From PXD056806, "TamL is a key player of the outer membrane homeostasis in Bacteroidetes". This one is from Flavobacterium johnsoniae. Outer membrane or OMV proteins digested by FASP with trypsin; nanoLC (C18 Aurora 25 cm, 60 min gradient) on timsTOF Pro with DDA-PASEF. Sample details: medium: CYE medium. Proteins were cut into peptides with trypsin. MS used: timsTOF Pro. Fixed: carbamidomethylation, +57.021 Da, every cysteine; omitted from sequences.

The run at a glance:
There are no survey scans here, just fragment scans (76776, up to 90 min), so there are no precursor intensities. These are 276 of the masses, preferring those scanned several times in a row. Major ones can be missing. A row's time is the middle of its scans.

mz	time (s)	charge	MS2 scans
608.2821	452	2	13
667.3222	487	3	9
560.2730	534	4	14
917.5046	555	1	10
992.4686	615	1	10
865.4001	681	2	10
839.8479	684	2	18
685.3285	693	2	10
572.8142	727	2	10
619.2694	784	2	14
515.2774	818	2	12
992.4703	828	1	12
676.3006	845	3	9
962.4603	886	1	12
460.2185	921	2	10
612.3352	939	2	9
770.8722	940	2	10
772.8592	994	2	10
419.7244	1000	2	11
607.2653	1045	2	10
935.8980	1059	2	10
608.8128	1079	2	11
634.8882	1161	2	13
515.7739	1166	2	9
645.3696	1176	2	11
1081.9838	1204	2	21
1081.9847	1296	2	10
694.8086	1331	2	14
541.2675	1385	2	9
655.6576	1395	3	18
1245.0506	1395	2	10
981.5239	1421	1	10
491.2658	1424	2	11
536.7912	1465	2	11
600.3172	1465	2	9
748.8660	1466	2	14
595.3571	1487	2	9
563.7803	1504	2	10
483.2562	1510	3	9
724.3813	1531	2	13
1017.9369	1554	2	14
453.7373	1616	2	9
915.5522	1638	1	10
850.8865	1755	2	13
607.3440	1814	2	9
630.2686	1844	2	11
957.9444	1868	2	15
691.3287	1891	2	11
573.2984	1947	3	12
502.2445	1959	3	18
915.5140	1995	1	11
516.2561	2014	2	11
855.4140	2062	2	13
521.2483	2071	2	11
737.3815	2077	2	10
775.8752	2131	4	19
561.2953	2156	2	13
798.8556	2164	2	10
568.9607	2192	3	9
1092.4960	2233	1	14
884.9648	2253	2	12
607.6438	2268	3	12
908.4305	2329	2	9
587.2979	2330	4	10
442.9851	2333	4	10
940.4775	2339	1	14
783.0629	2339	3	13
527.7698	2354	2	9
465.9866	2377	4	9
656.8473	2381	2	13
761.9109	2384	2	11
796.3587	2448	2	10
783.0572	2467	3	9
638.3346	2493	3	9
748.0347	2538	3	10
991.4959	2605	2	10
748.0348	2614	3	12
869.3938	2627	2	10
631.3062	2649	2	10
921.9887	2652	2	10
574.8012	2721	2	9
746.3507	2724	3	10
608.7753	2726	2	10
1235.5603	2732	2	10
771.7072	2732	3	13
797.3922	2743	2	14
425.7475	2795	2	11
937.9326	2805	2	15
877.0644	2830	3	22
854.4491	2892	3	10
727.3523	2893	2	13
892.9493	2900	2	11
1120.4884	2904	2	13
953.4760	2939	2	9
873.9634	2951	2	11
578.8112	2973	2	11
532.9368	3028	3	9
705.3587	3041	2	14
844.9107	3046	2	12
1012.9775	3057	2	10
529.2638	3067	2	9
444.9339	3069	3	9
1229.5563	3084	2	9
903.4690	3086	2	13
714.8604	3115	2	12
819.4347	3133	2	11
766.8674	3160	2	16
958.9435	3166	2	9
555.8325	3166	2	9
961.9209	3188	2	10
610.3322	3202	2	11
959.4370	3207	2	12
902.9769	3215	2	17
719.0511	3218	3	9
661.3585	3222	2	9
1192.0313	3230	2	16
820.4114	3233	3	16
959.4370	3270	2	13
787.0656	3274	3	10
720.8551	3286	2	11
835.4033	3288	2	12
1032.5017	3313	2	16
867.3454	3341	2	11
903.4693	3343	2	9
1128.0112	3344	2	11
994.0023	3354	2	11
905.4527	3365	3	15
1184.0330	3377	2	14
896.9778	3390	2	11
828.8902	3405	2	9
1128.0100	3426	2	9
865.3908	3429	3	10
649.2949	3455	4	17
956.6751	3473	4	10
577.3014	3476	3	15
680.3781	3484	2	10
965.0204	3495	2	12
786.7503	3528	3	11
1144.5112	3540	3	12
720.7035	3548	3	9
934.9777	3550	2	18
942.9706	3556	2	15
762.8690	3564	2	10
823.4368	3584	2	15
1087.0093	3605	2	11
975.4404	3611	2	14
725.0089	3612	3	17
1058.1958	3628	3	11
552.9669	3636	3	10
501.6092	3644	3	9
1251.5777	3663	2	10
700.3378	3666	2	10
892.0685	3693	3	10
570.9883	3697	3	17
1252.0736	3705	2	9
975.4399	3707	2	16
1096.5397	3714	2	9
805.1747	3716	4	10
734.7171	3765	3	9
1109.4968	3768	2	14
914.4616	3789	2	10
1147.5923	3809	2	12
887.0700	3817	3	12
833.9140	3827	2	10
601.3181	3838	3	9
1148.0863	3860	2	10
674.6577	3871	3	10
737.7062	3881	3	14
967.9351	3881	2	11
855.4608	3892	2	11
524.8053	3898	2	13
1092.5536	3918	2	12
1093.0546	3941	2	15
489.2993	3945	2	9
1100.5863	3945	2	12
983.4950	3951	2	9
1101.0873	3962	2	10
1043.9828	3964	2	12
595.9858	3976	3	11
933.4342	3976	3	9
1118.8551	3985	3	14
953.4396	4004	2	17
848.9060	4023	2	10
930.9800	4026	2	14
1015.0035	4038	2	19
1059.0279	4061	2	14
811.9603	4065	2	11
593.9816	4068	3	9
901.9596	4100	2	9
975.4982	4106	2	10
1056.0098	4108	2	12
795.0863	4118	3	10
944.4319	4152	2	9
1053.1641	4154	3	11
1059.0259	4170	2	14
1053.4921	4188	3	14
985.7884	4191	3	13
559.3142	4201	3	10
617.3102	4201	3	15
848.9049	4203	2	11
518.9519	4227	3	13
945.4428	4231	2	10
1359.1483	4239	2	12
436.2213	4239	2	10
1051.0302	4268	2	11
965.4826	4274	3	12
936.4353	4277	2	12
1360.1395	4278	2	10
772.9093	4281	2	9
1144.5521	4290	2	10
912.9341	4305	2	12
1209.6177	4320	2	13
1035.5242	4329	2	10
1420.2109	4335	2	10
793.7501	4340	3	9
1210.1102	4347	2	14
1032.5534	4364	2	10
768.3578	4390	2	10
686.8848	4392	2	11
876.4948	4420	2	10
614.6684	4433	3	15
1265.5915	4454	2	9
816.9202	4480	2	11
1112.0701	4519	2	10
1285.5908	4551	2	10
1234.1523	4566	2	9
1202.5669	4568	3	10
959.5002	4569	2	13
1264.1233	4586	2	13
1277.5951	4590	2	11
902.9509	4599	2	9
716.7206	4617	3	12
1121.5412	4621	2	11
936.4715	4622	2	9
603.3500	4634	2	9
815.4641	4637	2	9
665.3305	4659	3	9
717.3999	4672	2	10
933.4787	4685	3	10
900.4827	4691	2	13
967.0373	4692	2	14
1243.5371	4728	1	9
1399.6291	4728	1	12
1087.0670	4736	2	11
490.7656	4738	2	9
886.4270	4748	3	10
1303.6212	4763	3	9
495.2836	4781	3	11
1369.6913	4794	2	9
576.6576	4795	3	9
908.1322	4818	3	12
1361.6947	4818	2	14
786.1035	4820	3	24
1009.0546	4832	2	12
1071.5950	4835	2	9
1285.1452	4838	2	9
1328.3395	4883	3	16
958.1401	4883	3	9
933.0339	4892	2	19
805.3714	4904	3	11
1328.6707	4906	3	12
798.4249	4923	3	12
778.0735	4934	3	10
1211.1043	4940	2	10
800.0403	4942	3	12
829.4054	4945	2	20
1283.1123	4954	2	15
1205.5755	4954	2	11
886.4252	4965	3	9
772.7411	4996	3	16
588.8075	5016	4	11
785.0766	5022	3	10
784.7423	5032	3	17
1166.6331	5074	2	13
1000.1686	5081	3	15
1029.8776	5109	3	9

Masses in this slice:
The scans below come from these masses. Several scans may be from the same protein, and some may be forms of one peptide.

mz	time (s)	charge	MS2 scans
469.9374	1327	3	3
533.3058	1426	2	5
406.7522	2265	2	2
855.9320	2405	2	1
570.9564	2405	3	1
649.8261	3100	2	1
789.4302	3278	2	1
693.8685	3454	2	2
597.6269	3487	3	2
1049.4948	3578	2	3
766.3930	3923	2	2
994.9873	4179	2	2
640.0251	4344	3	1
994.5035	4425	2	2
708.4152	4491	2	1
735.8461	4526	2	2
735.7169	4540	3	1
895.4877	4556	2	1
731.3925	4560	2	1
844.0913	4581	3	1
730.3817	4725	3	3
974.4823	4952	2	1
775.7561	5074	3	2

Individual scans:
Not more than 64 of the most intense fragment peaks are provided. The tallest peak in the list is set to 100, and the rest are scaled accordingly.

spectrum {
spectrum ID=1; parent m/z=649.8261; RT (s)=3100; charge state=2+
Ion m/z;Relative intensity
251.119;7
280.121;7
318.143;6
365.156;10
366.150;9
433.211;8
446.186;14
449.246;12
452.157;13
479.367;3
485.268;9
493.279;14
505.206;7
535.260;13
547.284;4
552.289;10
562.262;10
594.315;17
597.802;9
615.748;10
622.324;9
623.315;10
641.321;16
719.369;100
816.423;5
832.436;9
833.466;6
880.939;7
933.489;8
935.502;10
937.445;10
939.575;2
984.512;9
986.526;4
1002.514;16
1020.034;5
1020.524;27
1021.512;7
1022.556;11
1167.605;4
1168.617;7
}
Sequence: MFSTLATADSVR [99%]
Marked peaks: {"a2": 251.119, "b3": 366.150, "y5": 547.284, "b5-H2O": 562.262, "p-NH3++": 641.321, "y7": 719.369, "y8": 832.436, "y9": 933.489, "y10-H2O": 1002.514, "y10": 1020.524, "y11": 1167.605}

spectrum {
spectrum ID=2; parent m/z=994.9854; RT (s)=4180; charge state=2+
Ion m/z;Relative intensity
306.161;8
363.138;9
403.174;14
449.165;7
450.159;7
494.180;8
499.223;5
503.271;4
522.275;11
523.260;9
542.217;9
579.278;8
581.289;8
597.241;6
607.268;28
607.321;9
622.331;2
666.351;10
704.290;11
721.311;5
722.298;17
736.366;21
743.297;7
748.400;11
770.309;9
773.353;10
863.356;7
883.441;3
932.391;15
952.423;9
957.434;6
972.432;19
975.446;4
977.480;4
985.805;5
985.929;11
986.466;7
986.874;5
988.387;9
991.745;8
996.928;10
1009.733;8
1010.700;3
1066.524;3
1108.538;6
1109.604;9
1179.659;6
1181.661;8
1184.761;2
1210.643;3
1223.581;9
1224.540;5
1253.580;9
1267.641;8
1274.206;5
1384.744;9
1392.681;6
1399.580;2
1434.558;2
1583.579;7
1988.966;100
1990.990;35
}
Sequence: EYSNIDGTIIFNTPNYK [99%]
Marked peaks: {"b4": 494.180, "a5": 579.278, "b5": 607.268, "y5": 622.331, "b6-H2O": 704.290, "b6": 722.298, "y6": 736.366, "y13++": 748.400, "b8-NH3": 863.356, "y7": 883.441, "b9-H2O": 975.446, "p-NH3++": 986.466, "y9": 1109.604, "y10": 1210.643, "p": 1988.966}

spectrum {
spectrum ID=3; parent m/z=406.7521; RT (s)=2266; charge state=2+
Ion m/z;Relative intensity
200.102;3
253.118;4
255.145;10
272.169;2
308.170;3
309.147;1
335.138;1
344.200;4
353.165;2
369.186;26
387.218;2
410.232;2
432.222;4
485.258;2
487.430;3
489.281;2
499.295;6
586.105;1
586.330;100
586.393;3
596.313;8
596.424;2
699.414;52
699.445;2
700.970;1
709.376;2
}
Sequence: ILSLNPR [99%]
Marked peaks: {"y2-NH3": 255.145, "y2": 272.169, "y3-NH3": 369.186, "y4": 499.295, "y5": 586.330, "y6": 699.414}

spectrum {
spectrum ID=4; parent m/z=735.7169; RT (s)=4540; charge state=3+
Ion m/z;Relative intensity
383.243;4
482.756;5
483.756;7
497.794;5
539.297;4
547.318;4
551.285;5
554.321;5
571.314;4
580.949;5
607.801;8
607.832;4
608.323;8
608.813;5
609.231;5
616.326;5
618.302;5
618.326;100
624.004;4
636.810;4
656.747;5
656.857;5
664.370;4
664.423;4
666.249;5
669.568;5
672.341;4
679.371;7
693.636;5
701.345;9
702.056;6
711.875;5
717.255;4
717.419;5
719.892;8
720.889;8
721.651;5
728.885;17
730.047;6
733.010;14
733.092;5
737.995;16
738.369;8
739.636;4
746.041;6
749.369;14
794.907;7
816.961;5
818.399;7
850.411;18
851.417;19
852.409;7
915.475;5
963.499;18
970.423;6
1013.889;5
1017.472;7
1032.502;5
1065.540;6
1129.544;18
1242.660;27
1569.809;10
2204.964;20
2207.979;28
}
Sequence: IKDGWTDVDVIITMPAVM[Oxidation]GK [90%]
Marked peaks: {"y6": 618.326, "b13-H2O++": 719.892, "b13++": 728.885, "p-NH3+++": 730.047, "y7": 749.369, "y15-NH3++": 794.907, "y8": 850.411, "y8 isotope": 851.417, "y9": 963.499, "b10": 1129.544, "b14-H2O": 1569.809}

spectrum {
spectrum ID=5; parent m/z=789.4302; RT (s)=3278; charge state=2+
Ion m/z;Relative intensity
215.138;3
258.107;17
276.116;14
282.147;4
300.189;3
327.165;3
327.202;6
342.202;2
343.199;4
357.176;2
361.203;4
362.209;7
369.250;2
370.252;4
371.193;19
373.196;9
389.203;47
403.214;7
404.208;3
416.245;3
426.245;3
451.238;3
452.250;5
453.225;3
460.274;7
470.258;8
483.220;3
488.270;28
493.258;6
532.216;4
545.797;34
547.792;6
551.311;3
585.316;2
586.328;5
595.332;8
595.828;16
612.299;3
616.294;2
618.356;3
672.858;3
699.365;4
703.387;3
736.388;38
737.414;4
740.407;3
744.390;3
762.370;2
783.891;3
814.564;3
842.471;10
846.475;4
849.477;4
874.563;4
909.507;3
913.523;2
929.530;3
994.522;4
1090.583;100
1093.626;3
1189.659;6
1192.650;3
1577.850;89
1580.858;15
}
Sequence: SSTIVPSGIPVHRPM [99%]
Marked peaks: {"internal-TI": 215.138, "b3-H2O": 258.107, "b3": 276.116, "b4-H2O": 371.193, "b4": 389.203, "y3": 403.214, "internal-PSGIP": 452.250, "a5": 460.274, "b5-H2O": 470.258, "b5": 488.270, "y10++": 545.797, "b6": 585.316, "y11-H2O++": 586.328, "y11++": 595.332, "y6": 736.388, "b9": 842.471, "y7": 849.477, "y10": 1090.583, "y11": 1189.659, "p": 1577.850}

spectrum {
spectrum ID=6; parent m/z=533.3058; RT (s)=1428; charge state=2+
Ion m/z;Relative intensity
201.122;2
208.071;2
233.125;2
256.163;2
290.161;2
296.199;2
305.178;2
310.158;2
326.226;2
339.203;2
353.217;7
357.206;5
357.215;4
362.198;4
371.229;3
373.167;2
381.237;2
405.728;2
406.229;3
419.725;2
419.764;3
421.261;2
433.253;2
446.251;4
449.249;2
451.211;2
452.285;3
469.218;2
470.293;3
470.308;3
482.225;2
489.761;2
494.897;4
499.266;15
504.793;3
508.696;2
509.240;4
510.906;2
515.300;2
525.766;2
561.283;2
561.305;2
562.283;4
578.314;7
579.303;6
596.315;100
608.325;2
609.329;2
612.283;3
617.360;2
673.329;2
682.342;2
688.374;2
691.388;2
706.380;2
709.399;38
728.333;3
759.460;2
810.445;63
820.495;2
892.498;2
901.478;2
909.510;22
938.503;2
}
Sequence: GVVTLPHGTGK [99%]
Marked peaks: {"internal-VT": 201.122, "b3": 256.163, "y3": 305.178, "b4-H2O": 339.203, "b4": 357.215, "y4": 362.198, "y8++": 405.728, "y9-H2O++": 446.251, "internal-TLPH": 449.249, "b5-H2O": 452.285, "b5": 470.293, "y5": 499.266, "y10++": 504.793, "y6-H2O": 578.314, "y6": 596.315, "y7-H2O": 691.388, "y7": 709.399, "y8": 810.445, "y9-NH3": 892.498, "b10-H2O": 901.478, "y9": 909.510}

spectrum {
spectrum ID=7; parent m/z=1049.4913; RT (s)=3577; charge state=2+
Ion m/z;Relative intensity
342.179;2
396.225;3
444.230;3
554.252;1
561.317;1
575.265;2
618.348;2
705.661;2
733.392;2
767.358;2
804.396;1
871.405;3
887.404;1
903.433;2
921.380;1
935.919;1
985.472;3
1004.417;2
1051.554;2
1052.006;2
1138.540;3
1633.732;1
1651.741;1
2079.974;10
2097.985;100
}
Sequence: AGVNFANQTGGSDFNGISVDK [90%]
Marked peaks: {"b4": 342.179, "y5": 561.317, "y6": 618.348, "b9": 903.433, "y18++": 935.919, "y19++": 985.472, "y11": 1138.540, "b17-NH3": 1633.732, "p": 2097.985}

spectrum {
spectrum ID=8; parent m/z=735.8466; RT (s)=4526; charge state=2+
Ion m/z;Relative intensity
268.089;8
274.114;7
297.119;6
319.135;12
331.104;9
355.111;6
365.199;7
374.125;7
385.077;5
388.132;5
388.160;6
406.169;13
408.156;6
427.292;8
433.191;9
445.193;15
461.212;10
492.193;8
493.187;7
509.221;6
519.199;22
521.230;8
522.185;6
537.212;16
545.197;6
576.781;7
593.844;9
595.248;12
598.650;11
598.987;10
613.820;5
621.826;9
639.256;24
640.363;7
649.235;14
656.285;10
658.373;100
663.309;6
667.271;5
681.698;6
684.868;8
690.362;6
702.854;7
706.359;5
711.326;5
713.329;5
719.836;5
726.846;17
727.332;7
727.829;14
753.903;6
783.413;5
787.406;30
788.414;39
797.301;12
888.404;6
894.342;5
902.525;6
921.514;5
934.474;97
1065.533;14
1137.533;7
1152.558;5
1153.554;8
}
Sequence: FGNSMFEPLWSR [90%]
Marked peaks: {"b3": 319.135, "b4-H2O": 388.160, "b4": 406.169, "internal-MFE": 408.156, "a5": 509.221, "b5-H2O": 519.199, "b5": 537.212, "y9++": 576.781, "y5-H2O": 640.363, "y5": 658.373, "p-H2O++": 726.846, "p-NH3++": 727.332, "y6": 787.406, "y7": 934.474, "y8": 1065.533, "y9": 1152.558}

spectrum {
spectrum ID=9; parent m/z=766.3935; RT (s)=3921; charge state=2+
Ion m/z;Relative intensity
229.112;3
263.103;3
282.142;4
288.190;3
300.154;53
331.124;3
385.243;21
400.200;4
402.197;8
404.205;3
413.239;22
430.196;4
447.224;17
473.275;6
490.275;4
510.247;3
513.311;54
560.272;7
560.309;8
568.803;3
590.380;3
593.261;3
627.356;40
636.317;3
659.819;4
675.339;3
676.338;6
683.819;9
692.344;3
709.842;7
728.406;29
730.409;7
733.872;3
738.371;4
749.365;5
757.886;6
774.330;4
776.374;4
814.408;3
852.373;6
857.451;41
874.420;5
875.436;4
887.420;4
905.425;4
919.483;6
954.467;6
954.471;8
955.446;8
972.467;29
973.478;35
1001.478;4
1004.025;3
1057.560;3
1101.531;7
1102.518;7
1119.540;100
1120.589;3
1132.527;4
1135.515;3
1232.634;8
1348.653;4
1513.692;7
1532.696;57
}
Sequence: IADIFDETNPQLR [99%]
Marked peaks: {"internal-FD": 263.103, "b3-H2O": 282.142, "b3": 300.154, "a4": 385.243, "b4": 413.239, "internal-ADIF": 447.224, "y4": 513.311, "y9++": 560.272, "b5": 560.309, "y5": 627.356, "b6": 675.339, "y12++": 709.842, "y6": 728.406, "p-NH3++": 757.886, "y7": 857.451, "b8-H2O": 887.420, "b8": 905.425, "y8-H2O": 954.467, "y8-NH3": 955.446, "y8": 972.467, "y8 isotope": 973.478, "y9-H2O": 1101.531, "y9-NH3": 1102.518, "y9": 1119.540, "y10": 1232.634}

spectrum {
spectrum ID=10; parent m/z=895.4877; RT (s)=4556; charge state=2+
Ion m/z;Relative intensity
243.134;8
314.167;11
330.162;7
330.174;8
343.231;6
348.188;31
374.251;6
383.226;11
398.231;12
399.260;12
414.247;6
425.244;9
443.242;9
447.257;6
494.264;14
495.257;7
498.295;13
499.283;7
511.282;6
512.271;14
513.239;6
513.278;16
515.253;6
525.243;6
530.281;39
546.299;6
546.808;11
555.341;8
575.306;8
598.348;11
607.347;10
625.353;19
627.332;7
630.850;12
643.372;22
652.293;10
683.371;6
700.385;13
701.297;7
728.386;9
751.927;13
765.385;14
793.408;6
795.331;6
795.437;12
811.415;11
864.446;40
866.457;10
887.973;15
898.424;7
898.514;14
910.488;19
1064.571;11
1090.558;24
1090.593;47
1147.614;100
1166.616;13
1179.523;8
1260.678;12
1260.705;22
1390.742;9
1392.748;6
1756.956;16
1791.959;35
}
Sequence: SLSLELGPQASFLVSNK [90%]
Marked peaks: {"internal-LE": 243.134, "y3-H2O": 330.174, "y3": 348.188, "b4-H2O": 383.226, "y4": 447.257, "b5-H2O": 512.271, "b5": 530.281, "b6-H2O": 625.353, "y12++": 630.850, "b6": 643.372, "b7": 700.385, "y14++": 751.927, "y15++": 795.437, "y10": 1090.593, "y11": 1147.614, "y12": 1260.705}
Likely interfering peptide: IAELAETTVVIETMSGK [z=2] - b5 498.295, b6 627.332, b7 728.386, y7 765.385, y8 864.446, y10 1064.571

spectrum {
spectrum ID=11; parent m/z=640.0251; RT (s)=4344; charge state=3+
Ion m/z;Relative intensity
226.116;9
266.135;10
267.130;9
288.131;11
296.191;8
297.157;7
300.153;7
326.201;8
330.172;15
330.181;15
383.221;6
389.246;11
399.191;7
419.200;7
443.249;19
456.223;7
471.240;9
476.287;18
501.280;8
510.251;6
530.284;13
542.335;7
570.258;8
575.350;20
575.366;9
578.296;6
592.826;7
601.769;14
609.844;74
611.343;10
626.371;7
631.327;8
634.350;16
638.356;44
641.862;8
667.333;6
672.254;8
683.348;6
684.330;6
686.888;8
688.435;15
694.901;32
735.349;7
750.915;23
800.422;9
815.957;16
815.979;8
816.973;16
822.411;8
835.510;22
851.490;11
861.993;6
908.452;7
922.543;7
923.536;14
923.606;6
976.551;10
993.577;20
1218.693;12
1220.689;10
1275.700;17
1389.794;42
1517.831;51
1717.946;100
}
Relative to scan 10, this peptide measures about 128.09 Da heavier. Recurring here: scan 10's b5. Moved by the same mass, divided by the ion's charge: scan 10's y3 to 476.287 (y4 here), y4 to 575.350 (y5 here), y10 to 1218.693 (y11 here), y11 to 1275.700 (y12 here), y12++ to 694.901 (y13++ here).
Sequence: SLSLELGPQASFLVSNKK [99%]
Marked peaks: {"internal-PQ": 226.116, "internal-PQA": 297.157, "internal-ELG": 300.153, "b4-H2O": 383.221, "y3": 389.246, "internal-LSLE": 443.249, "y4": 476.287, "b5": 530.284, "y5": 575.350, "y11++": 609.844, "p-NH3+++": 634.350, "y12++": 638.356, "y6": 688.435, "y13++": 694.901, "y14-NH3++": 750.915, "y15++": 815.957, "y7": 835.510, "y8": 922.543, "y9-NH3": 976.551, "y9": 993.577, "y11": 1218.693, "y12": 1275.700, "y14": 1517.831, "y16": 1717.946}

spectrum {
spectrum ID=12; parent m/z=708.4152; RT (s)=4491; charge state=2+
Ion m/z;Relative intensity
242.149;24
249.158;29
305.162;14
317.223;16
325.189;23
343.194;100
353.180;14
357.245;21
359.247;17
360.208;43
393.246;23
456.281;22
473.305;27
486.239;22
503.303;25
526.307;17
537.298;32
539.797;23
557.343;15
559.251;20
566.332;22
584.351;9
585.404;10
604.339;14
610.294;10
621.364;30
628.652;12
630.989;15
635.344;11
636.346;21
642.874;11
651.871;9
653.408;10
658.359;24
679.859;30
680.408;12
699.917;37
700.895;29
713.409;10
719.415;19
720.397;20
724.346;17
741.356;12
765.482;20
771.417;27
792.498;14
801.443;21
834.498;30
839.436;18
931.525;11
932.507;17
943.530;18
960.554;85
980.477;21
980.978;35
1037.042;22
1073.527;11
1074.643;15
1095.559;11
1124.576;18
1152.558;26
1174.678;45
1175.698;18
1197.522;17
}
Sequence: IQTIQLFQSLPK [99%]
Marked peaks: {"b2": 242.149, "b3-H2O": 325.189, "b3": 343.194, "y3": 357.245, "y6++": 360.208, "b4": 456.281, "b5-H2O": 566.332, "b5": 584.351, "y11-H2O++": 642.874, "y11++": 651.871, "b6-NH3": 680.408, "p-NH3++": 699.917, "y6": 719.415, "y8-NH3": 943.530, "y8": 960.554, "y10": 1174.678}

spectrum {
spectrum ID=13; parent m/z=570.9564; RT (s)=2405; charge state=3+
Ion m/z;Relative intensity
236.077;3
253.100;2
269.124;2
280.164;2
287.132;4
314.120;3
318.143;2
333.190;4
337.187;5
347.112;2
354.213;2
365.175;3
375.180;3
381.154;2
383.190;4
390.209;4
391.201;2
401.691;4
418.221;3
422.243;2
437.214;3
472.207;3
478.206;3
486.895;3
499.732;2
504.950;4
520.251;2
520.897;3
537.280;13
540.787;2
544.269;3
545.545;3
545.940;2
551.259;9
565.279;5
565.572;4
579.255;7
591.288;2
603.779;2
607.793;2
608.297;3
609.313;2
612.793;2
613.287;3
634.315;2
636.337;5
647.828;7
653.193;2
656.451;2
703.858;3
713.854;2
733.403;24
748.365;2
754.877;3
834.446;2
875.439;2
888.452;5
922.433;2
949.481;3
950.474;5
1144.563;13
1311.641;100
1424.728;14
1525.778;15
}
Sequence: GQTLPAGHDTPVFGASR [99%]
Marked peaks: {"b3-H2O": 269.124, "b3": 287.132, "y3": 333.190, "internal-AGHD": 381.154, "b4-NH3": 383.190, "y4": 390.209, "internal-PAGHD": 478.206, "y5-NH3": 520.251, "y5": 537.280, "p-NH3+++": 565.279, "internal-PAGHDT": 579.255, "y12++": 607.793, "b7-NH3": 608.297, "y6": 636.337, "y14-H2O++": 703.858, "y7": 733.403, "y15-NH3++": 754.877, "y8": 834.446, "y9": 949.481, "y13": 1311.641, "y14": 1424.728, "y15": 1525.778}

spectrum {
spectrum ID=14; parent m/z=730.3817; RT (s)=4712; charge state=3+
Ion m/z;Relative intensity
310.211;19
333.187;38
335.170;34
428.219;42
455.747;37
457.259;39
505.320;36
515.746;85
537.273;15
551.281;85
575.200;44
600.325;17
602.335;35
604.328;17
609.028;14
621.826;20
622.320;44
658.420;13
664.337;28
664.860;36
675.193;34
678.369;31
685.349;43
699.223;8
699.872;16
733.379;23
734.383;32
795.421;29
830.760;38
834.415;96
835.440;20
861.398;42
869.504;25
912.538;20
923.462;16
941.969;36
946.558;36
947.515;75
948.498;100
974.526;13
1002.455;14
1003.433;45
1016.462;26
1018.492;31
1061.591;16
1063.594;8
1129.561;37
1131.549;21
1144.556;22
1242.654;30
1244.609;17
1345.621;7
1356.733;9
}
Relative to scan 4, this peptide measures about 16.01 Da lighter. Shared peaks include that scan's b10. Moved by the same mass: scan 4's y6 to 602.335, y7 to 733.379, y8 to 834.415, y9 to 947.515.
Sequence: IKDGWTDVDVIITMPAVMGK [90%]
Marked peaks: {"y3": 335.170, "b9++": 515.746, "b5": 600.325, "y6": 602.335, "b11++": 621.826, "b12++": 678.369, "y7": 733.379, "y15++": 795.421, "y8": 834.415, "y9": 947.515, "b10": 1129.561, "b11": 1242.654, "y13-NH3": 1356.733}

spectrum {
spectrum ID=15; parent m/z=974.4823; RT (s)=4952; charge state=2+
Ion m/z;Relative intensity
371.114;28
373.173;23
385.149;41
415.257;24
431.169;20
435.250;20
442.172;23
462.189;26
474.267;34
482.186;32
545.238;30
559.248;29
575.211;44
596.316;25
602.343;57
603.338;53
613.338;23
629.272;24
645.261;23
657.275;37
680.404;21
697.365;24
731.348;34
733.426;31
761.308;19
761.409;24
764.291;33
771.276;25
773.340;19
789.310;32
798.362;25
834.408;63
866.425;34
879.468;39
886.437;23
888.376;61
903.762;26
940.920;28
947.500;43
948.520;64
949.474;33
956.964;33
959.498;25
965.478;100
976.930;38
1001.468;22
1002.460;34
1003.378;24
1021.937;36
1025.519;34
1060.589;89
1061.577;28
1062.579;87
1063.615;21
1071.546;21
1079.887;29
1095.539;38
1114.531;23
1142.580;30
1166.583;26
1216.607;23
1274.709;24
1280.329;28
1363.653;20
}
Compared with scan 14, this peptide measures about 241.17 Da lighter. Shared peaks include that scan's y6, y8 and y9. Moved by the same mass: that scan's b10 to 888.376 (b8 here), b11 to 1001.468 (b9 here).
Sequence: DGWTDVDVIITMPAVMGK [90%]
Marked peaks: {"b4-H2O": 442.172, "b5": 575.211, "y6": 602.343, "a7": 761.308, "b7": 789.310, "y8": 834.408, "y16-H2O++": 879.468, "b8": 888.376, "y9": 947.500, "p-H2O++": 965.478, "b9": 1001.468, "y10": 1060.589, "b10": 1114.531, "y12": 1274.709}

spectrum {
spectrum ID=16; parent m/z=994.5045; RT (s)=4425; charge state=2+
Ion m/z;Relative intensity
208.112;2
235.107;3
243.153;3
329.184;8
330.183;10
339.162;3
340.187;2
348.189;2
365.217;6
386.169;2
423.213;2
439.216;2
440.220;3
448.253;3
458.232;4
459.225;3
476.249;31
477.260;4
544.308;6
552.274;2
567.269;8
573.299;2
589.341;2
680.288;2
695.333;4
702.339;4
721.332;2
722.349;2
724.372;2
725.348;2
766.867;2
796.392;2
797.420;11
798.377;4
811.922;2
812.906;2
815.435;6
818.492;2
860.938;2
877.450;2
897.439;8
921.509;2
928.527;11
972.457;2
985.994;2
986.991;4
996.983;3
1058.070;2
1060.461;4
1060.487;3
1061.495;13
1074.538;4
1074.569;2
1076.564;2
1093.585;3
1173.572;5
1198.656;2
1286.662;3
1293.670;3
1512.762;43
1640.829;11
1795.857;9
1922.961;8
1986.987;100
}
Sequence: FSIQPELLYTTQGAEYK [99%]
Marked peaks: {"b2": 235.107, "internal-SIQ": 329.184, "b3-H2O": 330.183, "internal-PEL": 340.187, "b3": 348.189, "internal-QGAE": 386.169, "y3": 439.216, "y8-H2O++": 440.220, "a4": 448.253, "b4-H2O": 458.232, "b4-NH3": 459.225, "b4": 476.249, "y5": 567.269, "b5": 573.299, "y6": 695.333, "b6": 702.339, "y7": 796.392, "b7-H2O": 797.420, "y14-H2O++": 811.922, "b7": 815.435, "y15++": 877.450, "y8": 897.439, "b8": 928.527, "p-NH3++": 985.994, "y9": 1060.487, "b9-NH3": 1074.538, "y10": 1173.572, "y11": 1286.662, "b11": 1293.670, "y13": 1512.762, "y14": 1640.829}

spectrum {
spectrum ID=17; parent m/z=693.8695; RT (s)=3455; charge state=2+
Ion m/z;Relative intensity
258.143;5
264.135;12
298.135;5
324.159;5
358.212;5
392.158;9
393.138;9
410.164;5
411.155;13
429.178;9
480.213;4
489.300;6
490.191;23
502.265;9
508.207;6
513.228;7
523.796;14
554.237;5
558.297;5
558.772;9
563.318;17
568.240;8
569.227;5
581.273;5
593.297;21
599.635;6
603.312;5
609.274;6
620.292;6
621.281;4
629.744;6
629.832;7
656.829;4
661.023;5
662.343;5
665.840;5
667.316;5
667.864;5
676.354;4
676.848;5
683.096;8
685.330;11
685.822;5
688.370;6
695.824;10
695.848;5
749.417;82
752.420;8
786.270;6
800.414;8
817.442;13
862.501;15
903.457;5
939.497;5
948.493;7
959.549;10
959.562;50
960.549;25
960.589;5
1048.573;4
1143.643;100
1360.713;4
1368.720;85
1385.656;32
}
Sequence: QDPSPLPYLQTK [99%]
Marked peaks: {"y3-H2O": 358.212, "b4-H2O": 410.164, "b4-NH3": 411.155, "y4": 489.300, "internal-PYLQ": 502.265, "b5-NH3": 508.207, "y9++": 523.796, "y10-H2O++": 563.318, "internal-PYLQT": 603.312, "b6-H2O": 620.292, "b6-NH3": 621.281, "y11++": 629.832, "y6": 749.417, "y7": 862.501, "y8": 959.562, "y10": 1143.643}

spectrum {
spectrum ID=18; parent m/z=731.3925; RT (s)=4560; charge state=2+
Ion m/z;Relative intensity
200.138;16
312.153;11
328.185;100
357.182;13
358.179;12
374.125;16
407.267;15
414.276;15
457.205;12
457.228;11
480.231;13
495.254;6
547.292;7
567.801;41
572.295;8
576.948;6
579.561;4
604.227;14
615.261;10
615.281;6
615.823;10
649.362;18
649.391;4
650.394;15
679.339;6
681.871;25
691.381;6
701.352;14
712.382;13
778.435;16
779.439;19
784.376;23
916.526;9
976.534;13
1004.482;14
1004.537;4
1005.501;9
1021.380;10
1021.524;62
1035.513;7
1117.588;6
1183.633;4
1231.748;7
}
Sequence: unidentified

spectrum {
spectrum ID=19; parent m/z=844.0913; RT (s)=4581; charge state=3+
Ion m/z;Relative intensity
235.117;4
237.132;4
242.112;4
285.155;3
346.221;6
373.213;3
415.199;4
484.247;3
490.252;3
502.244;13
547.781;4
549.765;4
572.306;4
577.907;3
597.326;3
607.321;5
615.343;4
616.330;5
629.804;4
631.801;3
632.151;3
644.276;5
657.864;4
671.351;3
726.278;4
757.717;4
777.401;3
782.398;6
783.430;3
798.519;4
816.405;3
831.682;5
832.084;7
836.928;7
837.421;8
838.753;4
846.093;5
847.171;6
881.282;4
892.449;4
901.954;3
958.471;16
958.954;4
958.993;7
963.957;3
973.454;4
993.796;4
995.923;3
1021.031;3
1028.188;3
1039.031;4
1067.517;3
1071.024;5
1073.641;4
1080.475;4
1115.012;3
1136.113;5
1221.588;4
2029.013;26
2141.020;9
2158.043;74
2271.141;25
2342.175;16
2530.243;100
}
Sequence: TSAIELNEMLSQTFKEEQIYR [90%]
Marked peaks: {"b3-H2O": 242.112, "b4": 373.213, "b5-H2O": 484.247, "b5": 502.244, "y8-H2O++": 547.781, "b6-H2O": 597.326, "y9++": 607.321, "b6": 615.343, "y10++": 671.351, "y18+++": 757.717, "y13++": 836.928, "y6": 837.421, "y14-H2O++": 892.449, "y15++": 958.471, "y17-NH3++": 1071.024, "y16": 2029.013, "y17-NH3": 2141.020, "y17": 2158.043, "y18": 2271.141, "y19": 2342.175}

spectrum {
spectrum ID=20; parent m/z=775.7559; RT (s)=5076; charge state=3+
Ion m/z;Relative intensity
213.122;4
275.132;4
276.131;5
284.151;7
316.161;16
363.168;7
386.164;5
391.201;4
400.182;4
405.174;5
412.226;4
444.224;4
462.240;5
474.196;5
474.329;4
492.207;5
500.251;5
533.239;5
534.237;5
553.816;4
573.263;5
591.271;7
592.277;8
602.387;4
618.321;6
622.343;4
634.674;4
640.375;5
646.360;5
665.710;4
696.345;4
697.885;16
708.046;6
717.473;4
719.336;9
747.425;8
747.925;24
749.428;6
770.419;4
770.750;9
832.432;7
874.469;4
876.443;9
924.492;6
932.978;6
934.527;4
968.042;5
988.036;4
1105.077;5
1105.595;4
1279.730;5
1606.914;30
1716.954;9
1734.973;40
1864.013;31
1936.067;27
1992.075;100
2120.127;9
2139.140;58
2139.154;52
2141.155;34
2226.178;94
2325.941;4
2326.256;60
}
Sequence: VSFGAEQIVDNAHEIIQTLIK [99%]
Marked peaks: {"b3-H2O": 316.161, "internal-SFGA": 363.168, "internal-GAEQ": 386.164, "b4": 391.201, "internal-VDNA": 400.182, "internal-FGAE": 405.174, "b5-H2O": 444.224, "b5": 462.240, "y4": 474.329, "b6-H2O": 573.263, "b6": 591.271, "y5": 602.387, "y11++": 640.375, "y12++": 697.885, "b7": 719.336, "y13++": 747.425, "b8": 832.432, "y17++": 968.042, "y18-NH3++": 988.036, "y20-NH3++": 1105.077, "y11": 1279.730, "y14": 1606.914, "y15-H2O": 1716.954, "y15": 1734.973, "y16": 1864.013, "y18": 1992.075, "y19": 2139.140, "y20": 2226.178}

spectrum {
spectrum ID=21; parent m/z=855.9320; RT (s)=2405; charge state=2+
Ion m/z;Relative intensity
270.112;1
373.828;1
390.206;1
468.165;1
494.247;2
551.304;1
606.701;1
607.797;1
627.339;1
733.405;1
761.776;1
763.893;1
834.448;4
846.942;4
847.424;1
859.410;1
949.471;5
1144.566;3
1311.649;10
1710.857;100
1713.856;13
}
The same neutral mass as scan 13, in a different charge state and at about the same time. Shared peaks include that scan's y4, y7, y8, y9, y12++ and y13.
Sequence: GQTLPAGHDTPVFGASR [90%]
Marked peaks: {"b3-NH3": 270.112, "y4": 390.206, "y12++": 607.797, "y7": 733.405, "y8": 834.448, "p-H2O++": 846.942, "p-NH3++": 847.424, "b9-H2O": 859.410, "y9": 949.471, "y13": 1311.649, "p": 1710.857}

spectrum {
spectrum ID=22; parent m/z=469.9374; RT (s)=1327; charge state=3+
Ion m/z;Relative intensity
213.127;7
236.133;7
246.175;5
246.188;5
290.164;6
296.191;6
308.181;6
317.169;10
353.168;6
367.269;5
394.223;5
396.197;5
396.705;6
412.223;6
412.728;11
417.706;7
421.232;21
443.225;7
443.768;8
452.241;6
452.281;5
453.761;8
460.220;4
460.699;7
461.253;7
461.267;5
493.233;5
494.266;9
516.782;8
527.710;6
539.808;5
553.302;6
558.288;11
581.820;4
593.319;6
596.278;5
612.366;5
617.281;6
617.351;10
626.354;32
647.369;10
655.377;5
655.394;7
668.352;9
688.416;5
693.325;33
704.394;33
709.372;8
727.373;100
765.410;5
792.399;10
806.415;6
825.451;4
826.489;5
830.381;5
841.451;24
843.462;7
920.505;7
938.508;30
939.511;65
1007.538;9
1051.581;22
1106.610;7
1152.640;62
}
Against scan 6, the neutral mass is about 342.19 Da heavier. Shifted by that mass: scan 6's y3 to 647.369 (y6 here), y4 to 704.394 (y7 here), y5 to 841.451 (y8 here), y6 to 938.508 (y9 here), y7 to 1051.581 (y10 here).
Sequence: GVVTLPHGTGKDVK [99%]
Marked peaks: {"y8-H2O++": 412.223, "y8++": 421.232, "b5-H2O": 452.281, "b12++": 581.820, "y12-H2O++": 617.351, "y12++": 626.354, "y6": 647.369, "y7": 704.394, "y8": 841.451, "y9-H2O": 920.505, "y9": 938.508, "y10": 1051.581, "y11": 1152.640}

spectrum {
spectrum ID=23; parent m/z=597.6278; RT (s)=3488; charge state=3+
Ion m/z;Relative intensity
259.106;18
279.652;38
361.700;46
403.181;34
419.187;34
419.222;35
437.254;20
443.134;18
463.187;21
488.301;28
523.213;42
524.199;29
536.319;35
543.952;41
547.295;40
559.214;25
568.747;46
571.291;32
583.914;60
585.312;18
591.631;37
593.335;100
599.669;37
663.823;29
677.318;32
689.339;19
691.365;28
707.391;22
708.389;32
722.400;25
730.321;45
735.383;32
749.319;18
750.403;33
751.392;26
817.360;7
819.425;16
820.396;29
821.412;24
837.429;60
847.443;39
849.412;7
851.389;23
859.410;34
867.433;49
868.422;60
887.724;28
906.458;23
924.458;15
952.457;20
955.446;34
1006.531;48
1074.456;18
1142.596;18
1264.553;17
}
Sequence: LRFEGFSSCNGVYVR [99%]
Marked peaks: {"b7++": 419.222, "y3": 437.254, "y4": 536.319, "b5-H2O": 585.312, "p-H2O+++": 591.631, "y5": 593.335, "y6": 707.391, "a6": 722.400, "b6": 750.403, "b7-H2O": 819.425, "b7-NH3": 820.396, "b7": 837.429, "y7": 867.433, "b8-H2O": 906.458, "b8": 924.458}

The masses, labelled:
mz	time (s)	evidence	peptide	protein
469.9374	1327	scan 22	GVVTLPHGTGKDVK	rplA
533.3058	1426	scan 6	GVVTLPHGTGK	rplA
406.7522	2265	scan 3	ILSLNPR	Zinc finger, SWIM domain protein (A5FAP2)
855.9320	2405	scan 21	GQTLPAGHDTPVFGASR	fumarylacetoacetase (A0A1M6V0W7)
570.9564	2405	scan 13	GQTLPAGHDTPVFGASR	fumarylacetoacetase (A0A1M6V0W7)
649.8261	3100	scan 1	MFSTLATADSVR	Zinc finger, SWIM domain protein (A5FAP2)
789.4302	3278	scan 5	SSTIVPSGIPVHRPM	fumarylacetoacetase (A0A1M6V0W7)
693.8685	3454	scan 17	QDPSPLPYLQTK	fumarylacetoacetase (A0A1M6V0W7)
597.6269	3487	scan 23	LRFEGFSSCNGVYVR	Zinc finger, SWIM domain protein (A5FAP2)
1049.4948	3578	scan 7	AGVNFANQTGGSDFNGISVDK	Outer membrane protein beta-barrel domain-containing protein (A5FNR2)
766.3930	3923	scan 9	IADIFDETNPQLR	fumarylacetoacetase (A0A1M6V0W7)
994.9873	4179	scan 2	EYSNIDGTIIFNTPNYK	Sporulation domain protein (A5FJF0)
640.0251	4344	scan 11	SLSLELGPQASFLVSNKK	Outer membrane protein beta-barrel domain-containing protein (A5FNR2)
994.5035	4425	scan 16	FSIQPELLYTTQGAEYK	Outer membrane protein beta-barrel domain-containing protein (A5FNR2)
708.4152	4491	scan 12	IQTIQLFQSLPK	Zinc finger, SWIM domain protein (A5FAP2)
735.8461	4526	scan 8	FGNSMFEPLWSR	zwf
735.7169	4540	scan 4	IKDGWTDVDVIITMPAVM[Oxidation]GK	rplA
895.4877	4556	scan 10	SLSLELGPQASFLVSNK	Outer membrane protein beta-barrel domain-containing protein (A5FNR2)
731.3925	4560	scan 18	not assigned	-
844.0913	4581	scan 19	TSAIELNEMLSQTFKEEQIYR	zwf
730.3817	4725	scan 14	IKDGWTDVDVIITMPAVMGK	rplA
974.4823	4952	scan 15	DGWTDVDVIITMPAVMGK	rplA
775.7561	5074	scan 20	VSFGAEQIVDNAHEIIQTLIK	rplA

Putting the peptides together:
- Scans 1, 3, 12 and 23: 4 peptides of Zinc finger, SWIM domain protein (Fjoh_4732, A5FAP2). These scans cover residues 85-99, 190-201, 218-229 and 365-371 of its 442 residues.
- Scans 4, 6, 14, 15, 20 and 22: 5 peptides of Large ribosomal subunit protein uL1 (rplA, A5FIJ0). These scans cover residues 61-74, 104-123 and 178-198 of its 229 residues.
- Scans 5, 9, 13, 17 and 21: 4 peptides of fumarylacetoacetase (SAMN05444388_104173, A0A1M6V0W7). These scans cover residues 94-106, 172-203 and 288-299 of its 427 residues.
- Scans 7, 10, 11 and 16: 4 peptides of Outer membrane protein beta-barrel domain-containing protein (Fjoh_0127, A5FNR2). These scans cover residues 29-49, 69-85 and 111-128 of its 186 residues.
- Scans 8 and 19: 2 peptides of Glucose-6-phosphate 1-dehydrogenase (zwf, A5FAH4). These scans cover residues 163-183 and 201-212 of its 509 residues.